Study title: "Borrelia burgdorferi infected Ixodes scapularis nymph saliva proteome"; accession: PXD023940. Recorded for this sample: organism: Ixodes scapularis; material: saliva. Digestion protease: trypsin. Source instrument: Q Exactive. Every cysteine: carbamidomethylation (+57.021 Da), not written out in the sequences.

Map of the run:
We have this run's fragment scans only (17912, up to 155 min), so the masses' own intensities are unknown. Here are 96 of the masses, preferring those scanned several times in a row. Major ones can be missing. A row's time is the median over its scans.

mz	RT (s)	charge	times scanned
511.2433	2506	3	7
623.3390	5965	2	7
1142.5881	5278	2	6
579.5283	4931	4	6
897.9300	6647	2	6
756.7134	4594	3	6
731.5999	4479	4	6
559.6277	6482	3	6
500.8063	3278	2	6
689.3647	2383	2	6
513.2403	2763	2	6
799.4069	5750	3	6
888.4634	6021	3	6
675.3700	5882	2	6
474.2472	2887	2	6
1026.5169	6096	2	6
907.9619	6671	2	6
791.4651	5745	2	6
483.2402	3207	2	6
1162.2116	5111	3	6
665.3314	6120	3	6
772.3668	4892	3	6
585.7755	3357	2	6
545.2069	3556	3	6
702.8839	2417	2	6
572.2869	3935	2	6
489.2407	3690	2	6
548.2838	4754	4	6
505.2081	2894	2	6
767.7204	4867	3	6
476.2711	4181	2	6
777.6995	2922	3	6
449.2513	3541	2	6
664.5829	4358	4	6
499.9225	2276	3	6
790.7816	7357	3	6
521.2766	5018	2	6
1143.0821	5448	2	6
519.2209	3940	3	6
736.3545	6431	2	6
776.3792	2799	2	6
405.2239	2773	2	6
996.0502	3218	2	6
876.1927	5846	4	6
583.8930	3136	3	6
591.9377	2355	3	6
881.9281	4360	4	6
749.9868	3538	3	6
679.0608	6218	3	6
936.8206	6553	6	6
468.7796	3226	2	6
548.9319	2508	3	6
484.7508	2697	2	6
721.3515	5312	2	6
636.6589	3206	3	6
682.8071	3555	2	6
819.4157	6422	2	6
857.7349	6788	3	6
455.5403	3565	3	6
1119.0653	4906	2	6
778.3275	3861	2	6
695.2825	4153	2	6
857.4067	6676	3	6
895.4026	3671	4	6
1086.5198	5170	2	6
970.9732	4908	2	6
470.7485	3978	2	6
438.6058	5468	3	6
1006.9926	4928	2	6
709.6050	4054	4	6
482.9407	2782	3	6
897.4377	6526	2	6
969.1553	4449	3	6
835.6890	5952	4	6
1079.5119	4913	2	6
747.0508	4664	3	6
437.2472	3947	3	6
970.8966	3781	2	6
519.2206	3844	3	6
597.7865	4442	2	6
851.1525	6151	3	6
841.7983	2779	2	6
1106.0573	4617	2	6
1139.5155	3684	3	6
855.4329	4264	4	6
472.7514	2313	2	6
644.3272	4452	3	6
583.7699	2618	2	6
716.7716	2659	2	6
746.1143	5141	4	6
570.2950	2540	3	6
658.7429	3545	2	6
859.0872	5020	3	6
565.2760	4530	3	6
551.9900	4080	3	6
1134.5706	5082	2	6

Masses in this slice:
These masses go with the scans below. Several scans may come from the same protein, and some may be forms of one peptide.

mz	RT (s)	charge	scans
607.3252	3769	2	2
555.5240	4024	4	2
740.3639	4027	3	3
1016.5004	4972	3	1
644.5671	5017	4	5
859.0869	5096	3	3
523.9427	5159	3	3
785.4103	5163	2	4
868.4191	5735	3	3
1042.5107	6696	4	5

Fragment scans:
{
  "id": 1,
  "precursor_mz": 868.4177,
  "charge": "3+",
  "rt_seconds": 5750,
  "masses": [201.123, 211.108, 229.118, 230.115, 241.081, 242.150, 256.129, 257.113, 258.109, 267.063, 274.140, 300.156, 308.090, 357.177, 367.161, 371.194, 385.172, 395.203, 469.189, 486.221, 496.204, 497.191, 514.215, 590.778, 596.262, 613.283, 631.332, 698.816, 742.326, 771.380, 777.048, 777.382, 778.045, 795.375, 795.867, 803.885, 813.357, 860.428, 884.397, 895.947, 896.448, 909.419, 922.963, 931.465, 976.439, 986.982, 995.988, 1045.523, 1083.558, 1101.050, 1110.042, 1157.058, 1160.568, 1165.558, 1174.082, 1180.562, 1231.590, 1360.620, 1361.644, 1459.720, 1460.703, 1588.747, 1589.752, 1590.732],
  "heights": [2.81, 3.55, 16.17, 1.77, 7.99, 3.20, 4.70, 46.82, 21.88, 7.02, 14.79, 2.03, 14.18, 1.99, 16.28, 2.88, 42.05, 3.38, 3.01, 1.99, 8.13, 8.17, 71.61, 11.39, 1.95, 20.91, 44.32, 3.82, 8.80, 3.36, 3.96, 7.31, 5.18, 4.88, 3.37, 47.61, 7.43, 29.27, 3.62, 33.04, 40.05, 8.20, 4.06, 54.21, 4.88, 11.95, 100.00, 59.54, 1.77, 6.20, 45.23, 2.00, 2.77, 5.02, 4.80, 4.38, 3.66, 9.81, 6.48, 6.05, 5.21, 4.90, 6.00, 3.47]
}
Peptide candidates: {"(fo)-DLQEVEAALPITDRDYDHVYGR": 0.65}
Ion assignments: [(229.118, "a2"), (230.115, "int. QE-CO"), (242.150, "int. LQ"), (257.113, "b2"), (258.109, "int. QE"), (300.156, "int. VEA"), (357.177, "a3"), (367.161, "b3-H2O"), (371.194, "int. LQE"), (385.172, "b3"), (395.203, "y3"), (486.221, "a4"), (496.204, "b4-H2O"), (497.191, "b4-NH3"), (514.215, "b4"), (590.778, "y9++"), (596.262, "b5-NH3"), (613.283, "b5"), (631.332, "y5"), (698.816, "y11++"), (742.326, "b6"), (795.375, "y13-NH3++"), (803.885, "y13++"), (813.357, "b7"), (860.428, "y14++"), (884.397, "b8"), (895.947, "y15++"), (896.448, "y15++ iso1"), (909.419, "y7"), (931.465, "y16++"), (986.982, "y17-H2O++"), (995.988, "y17++"), (1045.523, "y18++"), (1110.042, "y19++"), (1165.558, "y20-NH3++"), (1588.747, "y13-H2O"), (1589.752, "y13-H2O iso1")]

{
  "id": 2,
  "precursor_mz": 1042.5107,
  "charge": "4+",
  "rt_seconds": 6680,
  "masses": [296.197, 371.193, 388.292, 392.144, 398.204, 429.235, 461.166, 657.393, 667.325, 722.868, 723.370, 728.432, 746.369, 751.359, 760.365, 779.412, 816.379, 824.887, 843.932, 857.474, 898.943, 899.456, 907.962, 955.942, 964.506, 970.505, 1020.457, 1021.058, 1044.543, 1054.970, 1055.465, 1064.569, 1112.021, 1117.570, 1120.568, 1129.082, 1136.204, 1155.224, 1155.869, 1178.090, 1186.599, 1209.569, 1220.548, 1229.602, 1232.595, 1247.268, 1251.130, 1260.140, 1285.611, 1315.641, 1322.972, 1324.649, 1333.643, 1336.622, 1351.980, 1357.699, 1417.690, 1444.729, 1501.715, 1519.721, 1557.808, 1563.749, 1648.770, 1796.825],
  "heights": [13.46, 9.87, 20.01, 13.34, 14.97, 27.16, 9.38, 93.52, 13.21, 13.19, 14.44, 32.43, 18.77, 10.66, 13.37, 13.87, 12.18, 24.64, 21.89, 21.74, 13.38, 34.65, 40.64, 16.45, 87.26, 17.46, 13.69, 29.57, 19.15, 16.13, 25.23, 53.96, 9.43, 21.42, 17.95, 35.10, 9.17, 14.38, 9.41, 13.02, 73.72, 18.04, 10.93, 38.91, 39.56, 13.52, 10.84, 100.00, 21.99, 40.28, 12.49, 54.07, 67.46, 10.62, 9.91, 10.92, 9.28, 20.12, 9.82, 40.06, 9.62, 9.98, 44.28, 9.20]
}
Peptide candidates: {"LSLDLYGHAFDTWEFDESILQELSKGEGEEAPGDKLK": 0.99}
Ion assignments: [(296.197, "b3-H2O"), (371.193, "int. LQE"), (388.292, "y3"), (392.144, "int. EFD"), (398.204, "int. PGDK"), (429.235, "b4"), (657.393, "y6"), (667.325, "b12++"), (722.868, "y14++"), (723.370, "y14++ iso1"), (728.432, "y7"), (751.359, "b13-H2O++"), (760.365, "b13++"), (779.412, "y15++"), (824.887, "b14++"), (843.932, "y16++"), (857.474, "y8"), (899.456, "b8"), (907.962, "y17++"), (955.942, "b16++"), (964.506, "y18++"), (970.505, "b9"), (1020.457, "b17++"), (1054.970, "b18-H2O++"), (1055.465, "b18-H2O++ iso1"), (1064.569, "y20++"), (1117.570, "b10"), (1120.568, "y21-NH3++"), (1129.082, "y21++"), (1178.090, "y22-NH3++"), (1186.599, "y22++"), (1229.602, "y12"), (1232.595, "b11"), (1251.130, "y23-H2O++"), (1260.140, "y23++"), (1315.641, "b12-H2O"), (1322.972, "y35+++"), (1324.649, "y24++"), (1333.643, "b12"), (1351.980, "y36+++"), (1357.699, "y13"), (1417.690, "y25++"), (1444.729, "y14"), (1501.715, "b13-H2O"), (1519.721, "b13"), (1557.808, "y15"), (1648.770, "b14")]

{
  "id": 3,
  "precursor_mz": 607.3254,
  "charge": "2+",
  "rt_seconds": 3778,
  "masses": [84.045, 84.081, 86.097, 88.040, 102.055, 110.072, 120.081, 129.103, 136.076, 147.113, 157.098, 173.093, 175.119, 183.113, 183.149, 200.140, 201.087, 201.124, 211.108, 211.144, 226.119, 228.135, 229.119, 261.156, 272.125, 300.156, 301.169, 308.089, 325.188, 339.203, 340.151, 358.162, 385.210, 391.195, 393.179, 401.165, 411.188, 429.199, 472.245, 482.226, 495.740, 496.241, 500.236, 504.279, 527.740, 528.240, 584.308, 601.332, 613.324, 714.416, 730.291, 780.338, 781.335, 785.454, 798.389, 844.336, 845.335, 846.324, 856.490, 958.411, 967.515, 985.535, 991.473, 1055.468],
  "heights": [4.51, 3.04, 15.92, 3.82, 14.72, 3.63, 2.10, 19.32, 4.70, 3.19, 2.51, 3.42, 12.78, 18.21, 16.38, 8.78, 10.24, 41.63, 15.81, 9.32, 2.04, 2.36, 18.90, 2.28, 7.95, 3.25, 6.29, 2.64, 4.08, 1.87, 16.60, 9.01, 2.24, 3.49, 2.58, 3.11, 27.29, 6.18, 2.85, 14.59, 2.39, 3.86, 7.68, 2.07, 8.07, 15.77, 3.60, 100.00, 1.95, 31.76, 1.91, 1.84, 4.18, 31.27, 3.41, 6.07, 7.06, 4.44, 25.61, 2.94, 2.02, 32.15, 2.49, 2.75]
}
Peptide candidates: {"EVEAALPITDR": 0.99}
Ion assignments: [(84.045, "Imm-E-H2O"), (86.097, "Imm-L/I"), (88.040, "Imm-D"), (102.055, "a1"), (173.093, "int. EA-CO"), (175.119, "y1"), (183.149, "int. LP-CO"), (201.087, "int. EA"), (201.124, "a2"), (211.108, "b2-H2O"), (211.144, "int. LP"), (229.119, "b2"), (272.125, "int. EAA"), (300.156, "int. VEA"), (301.169, "y5++"), (340.151, "b3-H2O"), (358.162, "b3"), (385.210, "int. EAAL"), (391.195, "y3"), (411.188, "b4-H2O"), (429.199, "b4"), (482.226, "b5-H2O"), (500.236, "b5"), (504.279, "y4"), (584.308, "y5-NH3"), (601.332, "y5"), (613.324, "b6"), (714.416, "y6"), (785.454, "y7"), (856.490, "y8"), (967.515, "y9-H2O"), (985.535, "y9")]

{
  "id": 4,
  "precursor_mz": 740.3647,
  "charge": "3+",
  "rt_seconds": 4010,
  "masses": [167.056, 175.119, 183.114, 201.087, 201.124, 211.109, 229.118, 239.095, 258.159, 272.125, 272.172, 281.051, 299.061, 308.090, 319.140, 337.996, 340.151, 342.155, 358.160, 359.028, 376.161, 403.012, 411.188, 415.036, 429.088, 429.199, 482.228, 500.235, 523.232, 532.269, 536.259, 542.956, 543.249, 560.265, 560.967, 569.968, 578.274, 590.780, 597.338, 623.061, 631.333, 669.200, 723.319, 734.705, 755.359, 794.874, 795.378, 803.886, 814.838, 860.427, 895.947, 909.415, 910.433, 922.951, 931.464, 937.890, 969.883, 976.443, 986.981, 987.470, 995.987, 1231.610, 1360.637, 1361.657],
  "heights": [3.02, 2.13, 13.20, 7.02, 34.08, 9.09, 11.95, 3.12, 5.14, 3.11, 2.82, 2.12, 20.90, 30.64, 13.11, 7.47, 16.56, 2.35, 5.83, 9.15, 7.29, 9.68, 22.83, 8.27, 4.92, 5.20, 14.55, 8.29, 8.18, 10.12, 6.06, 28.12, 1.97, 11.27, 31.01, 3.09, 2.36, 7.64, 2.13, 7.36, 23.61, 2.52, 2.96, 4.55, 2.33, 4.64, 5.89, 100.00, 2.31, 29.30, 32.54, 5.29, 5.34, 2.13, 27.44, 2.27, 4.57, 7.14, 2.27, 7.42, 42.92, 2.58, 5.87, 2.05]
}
Against scan 3, the neutral mass is about 1005.44 Da heavier. Recurring here: scan 3's b2, b3, b4, b5 and y1. Moved by the same mass, divided by the ion's charge: that scan's y5++ to 803.886 (y13++ here).
Peptide candidates: {"EVEAALPITDRDYDHVYGR": 0.99}
Ion assignments: [(175.119, "y1"), (201.087, "int. EA"), (201.124, "a2"), (211.109, "b2-H2O"), (229.118, "b2"), (272.125, "int. EAA"), (340.151, "b3-H2O"), (358.160, "b3"), (411.188, "b4-H2O"), (429.199, "b4"), (482.228, "b5-H2O"), (500.235, "b5"), (590.780, "y9++"), (631.333, "y5"), (755.359, "y12++"), (794.874, "b14++"), (795.378, "y13-NH3++"), (803.886, "y13++"), (860.427, "y14++"), (895.947, "y15++"), (909.415, "y7"), (922.951, "y16-NH3++"), (931.464, "y16++"), (986.981, "y17-H2O++"), (987.470, "y17-NH3++"), (995.987, "y17++")]

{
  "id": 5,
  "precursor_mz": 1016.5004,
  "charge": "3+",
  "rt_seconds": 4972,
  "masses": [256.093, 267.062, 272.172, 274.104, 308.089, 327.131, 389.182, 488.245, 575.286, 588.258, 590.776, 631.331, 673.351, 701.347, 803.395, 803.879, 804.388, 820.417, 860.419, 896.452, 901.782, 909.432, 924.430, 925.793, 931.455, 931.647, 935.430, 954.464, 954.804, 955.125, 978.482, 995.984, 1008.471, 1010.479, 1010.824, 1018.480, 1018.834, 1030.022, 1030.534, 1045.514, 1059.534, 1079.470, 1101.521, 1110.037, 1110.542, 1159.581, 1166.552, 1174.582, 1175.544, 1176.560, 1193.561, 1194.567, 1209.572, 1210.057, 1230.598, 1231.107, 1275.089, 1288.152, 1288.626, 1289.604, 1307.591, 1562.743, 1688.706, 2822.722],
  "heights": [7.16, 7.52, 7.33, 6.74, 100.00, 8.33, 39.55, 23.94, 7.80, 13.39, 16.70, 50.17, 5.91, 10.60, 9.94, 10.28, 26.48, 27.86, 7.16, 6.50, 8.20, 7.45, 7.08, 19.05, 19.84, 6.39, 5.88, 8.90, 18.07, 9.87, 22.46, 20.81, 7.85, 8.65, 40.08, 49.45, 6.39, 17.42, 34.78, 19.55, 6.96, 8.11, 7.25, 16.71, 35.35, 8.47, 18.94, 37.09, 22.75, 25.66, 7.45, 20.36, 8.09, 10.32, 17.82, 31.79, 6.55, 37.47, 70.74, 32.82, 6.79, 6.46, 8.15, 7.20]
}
Compared with scan 4, this peptide measures about 828.41 Da heavier. Recurring here: that scan's y5, y7, y9++, y13++, y14++, y16++ and y17++.
Peptide candidates: {"DASAKDLQEVEAALPITDRDYDHVYGR": 0.90}
Ion assignments: [(256.093, "b3-H2O"), (274.104, "b3"), (327.131, "b4-H2O"), (588.258, "b6"), (590.776, "y9++"), (631.331, "y5"), (673.351, "a7"), (701.347, "b7"), (803.879, "y13++"), (860.419, "y14++"), (909.432, "y7"), (931.455, "y16++"), (954.464, "y25+++"), (954.804, "y25+++ iso1"), (995.984, "y17++"), (1010.479, "prec-H2O+++"), (1010.824, "prec-NH3+++"), (1045.514, "y18++"), (1101.521, "y19-NH3++"), (1110.037, "y19++"), (1110.542, "y19++ iso1"), (1230.598, "y21++"), (1231.107, "y21++ iso1")]

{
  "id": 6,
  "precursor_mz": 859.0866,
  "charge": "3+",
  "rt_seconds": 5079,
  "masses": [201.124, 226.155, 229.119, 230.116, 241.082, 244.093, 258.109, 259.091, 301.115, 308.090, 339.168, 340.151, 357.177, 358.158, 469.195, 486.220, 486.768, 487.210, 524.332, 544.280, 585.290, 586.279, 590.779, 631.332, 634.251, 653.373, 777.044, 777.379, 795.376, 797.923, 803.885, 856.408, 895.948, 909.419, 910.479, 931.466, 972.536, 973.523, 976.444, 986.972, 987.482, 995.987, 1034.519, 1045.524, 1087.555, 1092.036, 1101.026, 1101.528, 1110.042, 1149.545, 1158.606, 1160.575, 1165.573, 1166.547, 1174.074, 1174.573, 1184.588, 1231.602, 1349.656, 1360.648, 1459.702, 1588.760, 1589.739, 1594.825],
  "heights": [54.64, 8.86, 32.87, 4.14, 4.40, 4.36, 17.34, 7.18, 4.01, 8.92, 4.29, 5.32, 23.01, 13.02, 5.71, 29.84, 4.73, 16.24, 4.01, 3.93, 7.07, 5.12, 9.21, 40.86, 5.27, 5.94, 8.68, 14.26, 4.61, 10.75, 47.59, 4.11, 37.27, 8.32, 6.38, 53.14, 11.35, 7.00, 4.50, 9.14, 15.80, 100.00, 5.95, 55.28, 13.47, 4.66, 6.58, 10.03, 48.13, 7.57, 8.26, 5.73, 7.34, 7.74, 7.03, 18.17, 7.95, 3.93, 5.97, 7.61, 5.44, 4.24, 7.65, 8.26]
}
Relative to scan 4, this peptide measures about 356.17 Da heavier. Recurring here: that scan's y5, y7, y9++, y13++, y15++, y16++ and y17++. Moved by the same mass: that scan's b2 to 585.290 (b5 here), b5 to 856.408 (b8 here).
Peptide candidates: {"DLQEVEAALPITDRDYDHVYGR": 0.99}
Ion assignments: [(201.124, "a2"), (229.119, "b2"), (230.116, "int. QE-CO"), (258.109, "int. QE"), (339.168, "b3-H2O"), (340.151, "b3-NH3"), (357.177, "b3"), (469.195, "b4-NH3"), (486.220, "b4"), (585.290, "b5"), (590.779, "y9++"), (631.332, "y5"), (795.376, "y13-NH3++"), (803.885, "y13++"), (856.408, "b8"), (895.948, "y15++"), (909.419, "y7"), (931.466, "y16++"), (987.482, "y17-NH3++"), (995.987, "y17++"), (1045.524, "y18++"), (1101.528, "y19-NH3++"), (1110.042, "y19++"), (1174.074, "y20++"), (1174.573, "y20++ iso1"), (1588.760, "y13-H2O"), (1589.739, "y13-NH3")]

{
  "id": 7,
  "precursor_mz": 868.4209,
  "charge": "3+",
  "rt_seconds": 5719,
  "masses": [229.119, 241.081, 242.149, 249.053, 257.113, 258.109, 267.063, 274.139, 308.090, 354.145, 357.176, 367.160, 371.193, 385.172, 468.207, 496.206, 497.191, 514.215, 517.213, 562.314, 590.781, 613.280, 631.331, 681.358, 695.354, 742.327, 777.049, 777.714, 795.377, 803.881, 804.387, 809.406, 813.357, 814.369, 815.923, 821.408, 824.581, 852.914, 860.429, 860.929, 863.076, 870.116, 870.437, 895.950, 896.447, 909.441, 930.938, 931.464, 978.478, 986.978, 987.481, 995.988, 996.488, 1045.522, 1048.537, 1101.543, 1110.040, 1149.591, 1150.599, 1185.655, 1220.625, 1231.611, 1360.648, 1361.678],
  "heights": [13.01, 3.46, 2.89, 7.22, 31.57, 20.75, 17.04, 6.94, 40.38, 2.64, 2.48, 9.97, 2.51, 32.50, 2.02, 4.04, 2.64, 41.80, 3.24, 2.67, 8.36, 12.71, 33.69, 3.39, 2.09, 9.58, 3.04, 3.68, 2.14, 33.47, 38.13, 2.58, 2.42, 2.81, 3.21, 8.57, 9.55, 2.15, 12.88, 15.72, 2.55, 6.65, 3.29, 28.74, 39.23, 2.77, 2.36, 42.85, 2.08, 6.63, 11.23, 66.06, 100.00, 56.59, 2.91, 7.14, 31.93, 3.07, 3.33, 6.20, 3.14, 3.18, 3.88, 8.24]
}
Peptide candidates: no confident match

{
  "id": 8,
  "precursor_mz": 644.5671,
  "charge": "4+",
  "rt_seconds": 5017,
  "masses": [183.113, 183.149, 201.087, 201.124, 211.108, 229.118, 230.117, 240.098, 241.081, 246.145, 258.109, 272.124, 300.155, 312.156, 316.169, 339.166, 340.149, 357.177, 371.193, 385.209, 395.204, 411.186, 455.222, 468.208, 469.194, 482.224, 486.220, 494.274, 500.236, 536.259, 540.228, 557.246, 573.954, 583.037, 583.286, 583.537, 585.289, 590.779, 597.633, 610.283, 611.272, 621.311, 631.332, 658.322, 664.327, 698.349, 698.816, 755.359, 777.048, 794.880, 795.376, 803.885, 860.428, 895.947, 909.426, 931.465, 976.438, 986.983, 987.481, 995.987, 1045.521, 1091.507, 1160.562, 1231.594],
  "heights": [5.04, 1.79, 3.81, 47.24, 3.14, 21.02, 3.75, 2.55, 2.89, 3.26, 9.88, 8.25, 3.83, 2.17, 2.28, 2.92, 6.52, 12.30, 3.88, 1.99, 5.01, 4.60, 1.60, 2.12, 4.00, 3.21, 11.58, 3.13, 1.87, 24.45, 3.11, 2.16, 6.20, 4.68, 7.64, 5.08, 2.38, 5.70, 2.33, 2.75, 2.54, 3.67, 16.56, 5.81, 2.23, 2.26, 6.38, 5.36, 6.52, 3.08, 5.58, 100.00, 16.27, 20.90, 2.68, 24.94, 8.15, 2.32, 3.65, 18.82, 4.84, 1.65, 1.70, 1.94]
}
Same neutral mass as scan 6, at another charge. The peaks in common include scan 6's y5, y7, y9++, y13++, y15++, y16++, y17++ and y18++.
Peptide candidates: {"DLQEVEAALPITDRDYDHVYGR": 0.99}
Ion assignments: [(201.087, "int. EA"), (201.124, "a2"), (211.108, "b2-H2O"), (229.118, "b2"), (240.098, "int. QE-H2O"), (258.109, "int. QE"), (272.124, "int. EAA"), (300.155, "int. VEA"), (316.169, "y5++"), (339.166, "b3-H2O"), (340.149, "b3-NH3"), (357.177, "b3"), (371.193, "int. LQE"), (385.209, "int. EAAL"), (395.204, "y3"), (468.208, "b4-H2O"), (469.194, "b4-NH3"), (486.220, "b4"), (494.274, "y4"), (536.259, "y13+++"), (573.954, "y14+++"), (585.289, "b5"), (590.779, "y9++"), (597.633, "y15+++"), (621.311, "y16+++"), (631.332, "y5"), (664.327, "y17+++"), (698.349, "int. PITDRD"), (698.816, "y11++"), (755.359, "y12++"), (794.880, "y13-H2O++"), (795.376, "y13-NH3++"), (803.885, "y13++"), (860.428, "y14++"), (895.947, "y15++"), (909.426, "y7"), (931.465, "y16++"), (986.983, "y17-H2O++"), (987.481, "y17-NH3++"), (995.987, "y17++"), (1045.521, "y18++")]

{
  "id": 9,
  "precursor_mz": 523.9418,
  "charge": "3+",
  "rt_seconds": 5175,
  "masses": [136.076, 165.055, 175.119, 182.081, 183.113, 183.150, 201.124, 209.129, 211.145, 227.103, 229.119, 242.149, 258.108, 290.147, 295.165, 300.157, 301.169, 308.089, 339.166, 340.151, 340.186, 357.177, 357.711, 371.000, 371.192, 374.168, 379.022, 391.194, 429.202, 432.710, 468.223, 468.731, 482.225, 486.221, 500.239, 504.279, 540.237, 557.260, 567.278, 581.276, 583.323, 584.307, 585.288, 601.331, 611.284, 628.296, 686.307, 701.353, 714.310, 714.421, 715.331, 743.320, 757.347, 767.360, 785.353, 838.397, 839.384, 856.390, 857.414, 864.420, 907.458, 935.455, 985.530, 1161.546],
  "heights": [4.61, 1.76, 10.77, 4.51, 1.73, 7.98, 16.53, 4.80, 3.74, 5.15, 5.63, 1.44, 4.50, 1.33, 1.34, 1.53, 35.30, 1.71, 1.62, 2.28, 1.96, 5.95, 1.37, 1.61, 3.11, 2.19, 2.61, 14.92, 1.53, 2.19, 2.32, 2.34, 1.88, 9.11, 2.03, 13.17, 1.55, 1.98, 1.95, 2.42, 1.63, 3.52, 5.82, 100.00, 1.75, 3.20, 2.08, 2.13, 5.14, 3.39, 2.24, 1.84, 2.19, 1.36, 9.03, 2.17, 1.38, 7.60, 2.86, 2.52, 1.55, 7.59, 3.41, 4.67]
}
Against scan 3, this peptide measures about 356.17 Da heavier. Recurring here: that scan's y1, y3, y4, y5, y5++, y6 and y9. Shifted by that mass: that scan's b2 to 585.288 (b5 here).
Peptide candidates: {"DLQEVEAALPITDR": 0.99}
Ion assignments: [(175.119, "y1"), (183.150, "int. LP-CO"), (201.124, "a2"), (211.145, "int. LP"), (229.119, "b2"), (242.149, "int. LQ"), (258.108, "int. QE"), (290.147, "y2"), (300.157, "int. VEA"), (301.169, "y5++"), (339.166, "b3-H2O"), (340.151, "b3-NH3"), (357.177, "b3"), (357.711, "y6++"), (371.192, "int. LQE"), (374.168, "y3-NH3"), (391.194, "y3"), (486.221, "b4"), (504.279, "y4"), (567.278, "b5-H2O"), (583.323, "y5-H2O"), (584.307, "y5-NH3"), (585.288, "b5"), (601.331, "y5"), (714.421, "y6"), (767.360, "b7-H2O"), (838.397, "b8-H2O"), (839.384, "b8-NH3"), (985.530, "y9")]

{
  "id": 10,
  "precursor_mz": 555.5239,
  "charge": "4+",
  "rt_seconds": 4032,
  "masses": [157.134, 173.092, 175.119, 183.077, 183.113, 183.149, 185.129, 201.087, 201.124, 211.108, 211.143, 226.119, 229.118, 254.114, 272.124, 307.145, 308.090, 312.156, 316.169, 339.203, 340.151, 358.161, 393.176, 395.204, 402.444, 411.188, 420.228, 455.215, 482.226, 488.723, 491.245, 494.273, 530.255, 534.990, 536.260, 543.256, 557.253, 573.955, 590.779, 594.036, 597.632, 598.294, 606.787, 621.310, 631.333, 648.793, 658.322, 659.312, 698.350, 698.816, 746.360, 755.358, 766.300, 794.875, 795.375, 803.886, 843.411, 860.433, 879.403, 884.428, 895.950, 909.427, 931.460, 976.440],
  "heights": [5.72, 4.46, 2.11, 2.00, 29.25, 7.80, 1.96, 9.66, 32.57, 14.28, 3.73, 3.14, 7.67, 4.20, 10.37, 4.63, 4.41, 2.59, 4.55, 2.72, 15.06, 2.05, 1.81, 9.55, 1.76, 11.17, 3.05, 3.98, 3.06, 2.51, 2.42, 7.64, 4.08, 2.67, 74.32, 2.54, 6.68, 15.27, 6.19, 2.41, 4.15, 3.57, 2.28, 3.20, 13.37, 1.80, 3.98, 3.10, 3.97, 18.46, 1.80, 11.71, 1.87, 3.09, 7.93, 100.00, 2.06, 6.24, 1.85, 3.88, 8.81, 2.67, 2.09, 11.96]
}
The same neutral mass as scan 4, in a different charge state and at about the same time. Recurring here: scan 4's y5, y7, y9++, y12++, y13++, y14++, y15++ and y16++.
Peptide candidates: {"EVEAALPITDRDYDHVYGR": 0.99}
Ion assignments: [(157.134, "int. AL-CO"), (173.092, "int. EA-CO"), (175.119, "y1"), (183.077, "int. EA-H2O"), (183.149, "int. LP-CO"), (185.129, "int. AL"), (201.087, "int. EA"), (201.124, "a2"), (211.108, "b2-H2O"), (211.143, "int. LP"), (229.118, "b2"), (254.114, "int. EAA-H2O"), (272.124, "int. EAA"), (316.169, "y5++"), (340.151, "b3-H2O"), (358.161, "b3"), (395.204, "y3"), (411.188, "b4-H2O"), (455.215, "y7++"), (482.226, "b5-H2O"), (494.273, "y4"), (536.260, "y13+++"), (573.955, "y14+++"), (590.779, "y9++"), (597.632, "y15+++"), (621.310, "y16+++"), (631.333, "y5"), (698.350, "int. PITDRD"), (698.816, "y11++"), (746.360, "y6"), (755.358, "y12++"), (794.875, "b14++"), (795.375, "y13-NH3++"), (803.886, "y13++"), (860.433, "y14++"), (895.950, "y15++"), (909.427, "y7"), (931.460, "y16++")]

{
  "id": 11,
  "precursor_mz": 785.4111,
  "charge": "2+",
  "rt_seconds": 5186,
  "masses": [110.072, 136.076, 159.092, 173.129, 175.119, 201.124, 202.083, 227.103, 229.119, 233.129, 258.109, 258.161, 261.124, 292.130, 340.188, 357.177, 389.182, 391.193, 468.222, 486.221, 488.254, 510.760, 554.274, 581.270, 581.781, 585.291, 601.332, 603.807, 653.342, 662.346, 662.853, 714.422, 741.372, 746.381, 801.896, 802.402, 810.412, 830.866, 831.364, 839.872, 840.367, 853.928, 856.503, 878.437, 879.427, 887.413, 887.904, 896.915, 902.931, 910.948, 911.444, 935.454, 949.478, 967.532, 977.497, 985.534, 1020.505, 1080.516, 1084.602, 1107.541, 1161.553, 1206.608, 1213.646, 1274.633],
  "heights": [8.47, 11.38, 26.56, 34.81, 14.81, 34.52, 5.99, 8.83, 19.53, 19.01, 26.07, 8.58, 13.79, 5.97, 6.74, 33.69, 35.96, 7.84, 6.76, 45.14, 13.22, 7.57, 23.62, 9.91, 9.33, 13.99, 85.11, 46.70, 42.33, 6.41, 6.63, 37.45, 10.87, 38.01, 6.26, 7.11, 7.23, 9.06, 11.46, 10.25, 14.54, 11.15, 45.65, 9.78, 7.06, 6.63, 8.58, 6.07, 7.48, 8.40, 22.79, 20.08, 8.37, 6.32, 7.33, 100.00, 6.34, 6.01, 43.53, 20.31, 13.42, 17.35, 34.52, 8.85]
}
Same neutral mass as scan 9, at another charge and at about the same time. Shared peaks include that scan's b3, b4, b5, y1, y3, y5, y6 and y9.
Peptide candidates: {"DLQEVEAALPITDR": 0.99}
Ion assignments: [(175.119, "y1"), (201.124, "a2"), (229.119, "b2"), (258.109, "int. QE"), (357.177, "b3"), (391.193, "y3"), (486.221, "b4"), (585.291, "b5"), (601.332, "y5"), (662.346, "y12-H2O++"), (662.853, "y12-H2O++ iso1"), (714.422, "y6"), (967.532, "y9-H2O"), (985.534, "y9"), (1084.602, "y10"), (1213.646, "y11")]

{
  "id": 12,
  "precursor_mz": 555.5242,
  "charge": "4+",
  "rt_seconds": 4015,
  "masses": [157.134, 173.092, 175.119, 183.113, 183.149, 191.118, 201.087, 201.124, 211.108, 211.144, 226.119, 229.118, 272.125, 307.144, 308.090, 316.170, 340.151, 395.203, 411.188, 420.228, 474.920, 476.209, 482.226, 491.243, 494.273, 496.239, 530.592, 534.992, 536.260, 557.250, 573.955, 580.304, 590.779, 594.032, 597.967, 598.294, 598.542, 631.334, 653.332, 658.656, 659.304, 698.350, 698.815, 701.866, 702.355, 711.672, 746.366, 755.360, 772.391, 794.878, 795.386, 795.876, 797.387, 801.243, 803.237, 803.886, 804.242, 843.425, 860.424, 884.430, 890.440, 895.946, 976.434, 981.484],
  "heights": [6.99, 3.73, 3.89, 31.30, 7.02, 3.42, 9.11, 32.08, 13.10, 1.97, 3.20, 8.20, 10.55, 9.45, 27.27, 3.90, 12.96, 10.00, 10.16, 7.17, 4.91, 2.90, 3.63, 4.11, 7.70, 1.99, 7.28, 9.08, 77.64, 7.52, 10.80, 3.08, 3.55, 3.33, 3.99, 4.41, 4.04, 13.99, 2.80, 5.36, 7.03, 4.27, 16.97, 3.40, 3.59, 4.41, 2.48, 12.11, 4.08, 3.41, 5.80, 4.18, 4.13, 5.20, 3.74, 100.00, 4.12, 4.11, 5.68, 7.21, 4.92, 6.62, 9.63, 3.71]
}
The same precursor as scan 10 and at about the same time. Shared peaks include that scan's y9++, y11++, y12++, y13++, y13+++, y14++, y14+++ and y15++.
Peptide candidates: {"EVEAALPITDRDYDHVYGR": 0.99}
Ion assignments: [(173.092, "int. EA-CO"), (175.119, "y1"), (183.149, "int. LP-CO"), (201.087, "int. EA"), (201.124, "a2"), (211.108, "b2-H2O"), (211.144, "int. LP"), (229.118, "b2"), (272.125, "int. EAA"), (316.170, "y5++"), (340.151, "b3-H2O"), (395.203, "y3"), (411.188, "b4-H2O"), (482.226, "b5-H2O"), (494.273, "y4"), (536.260, "y13+++"), (573.955, "y14+++"), (590.779, "y9++"), (631.334, "y5"), (698.350, "int. PITDRD"), (698.815, "y11++"), (746.366, "y6"), (755.360, "y12++"), (794.878, "b14++"), (795.386, "b14++ iso1"), (803.886, "y13++"), (860.424, "y14++"), (895.946, "y15++")]

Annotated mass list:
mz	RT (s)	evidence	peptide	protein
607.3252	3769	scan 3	EVEAALPITDR	Putative vitellogenin-2 (A0A4D5RG15)
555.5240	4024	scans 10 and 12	EVEAALPITDRDYDHVYGR	Putative vitellogenin-2 (A0A4D5RG15)
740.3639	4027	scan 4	EVEAALPITDRDYDHVYGR	Putative vitellogenin-2 (A0A4D5RG15)
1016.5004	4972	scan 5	DASAKDLQEVEAALPITDRDYDHVYGR	Putative vitellogenin-2 (A0A4D5RG15)
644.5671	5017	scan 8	DLQEVEAALPITDRDYDHVYGR	Putative vitellogenin-2 (A0A4D5RG15)
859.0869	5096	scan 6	DLQEVEAALPITDRDYDHVYGR	Putative vitellogenin-2 (A0A4D5RG15)
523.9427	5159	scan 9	DLQEVEAALPITDR	Putative vitellogenin-2 (A0A4D5RG15)
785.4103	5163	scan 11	DLQEVEAALPITDR	Putative vitellogenin-2 (A0A4D5RG15)
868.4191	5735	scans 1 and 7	(fo)-DLQEVEAALPITDRDYDHVYGR (uncertain)	Putative vitellogenin-2 (A0A4D5RG15), if the peptide is right
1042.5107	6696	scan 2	LSLDLYGHAFDTWEFDESILQELSKGEGEEAPGDKLK	Putative vitellogenin-2 (A0A4D5RG15)

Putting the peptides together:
- Scans 2, 3, 4, 5, 6, 8, 9, 10, 11 and 12: 6 peptides of Putative vitellogenin-2 (A0A4D5RG15). These scans cover residues 747-810 of its 1537 residues. Scan 1 may belong here too.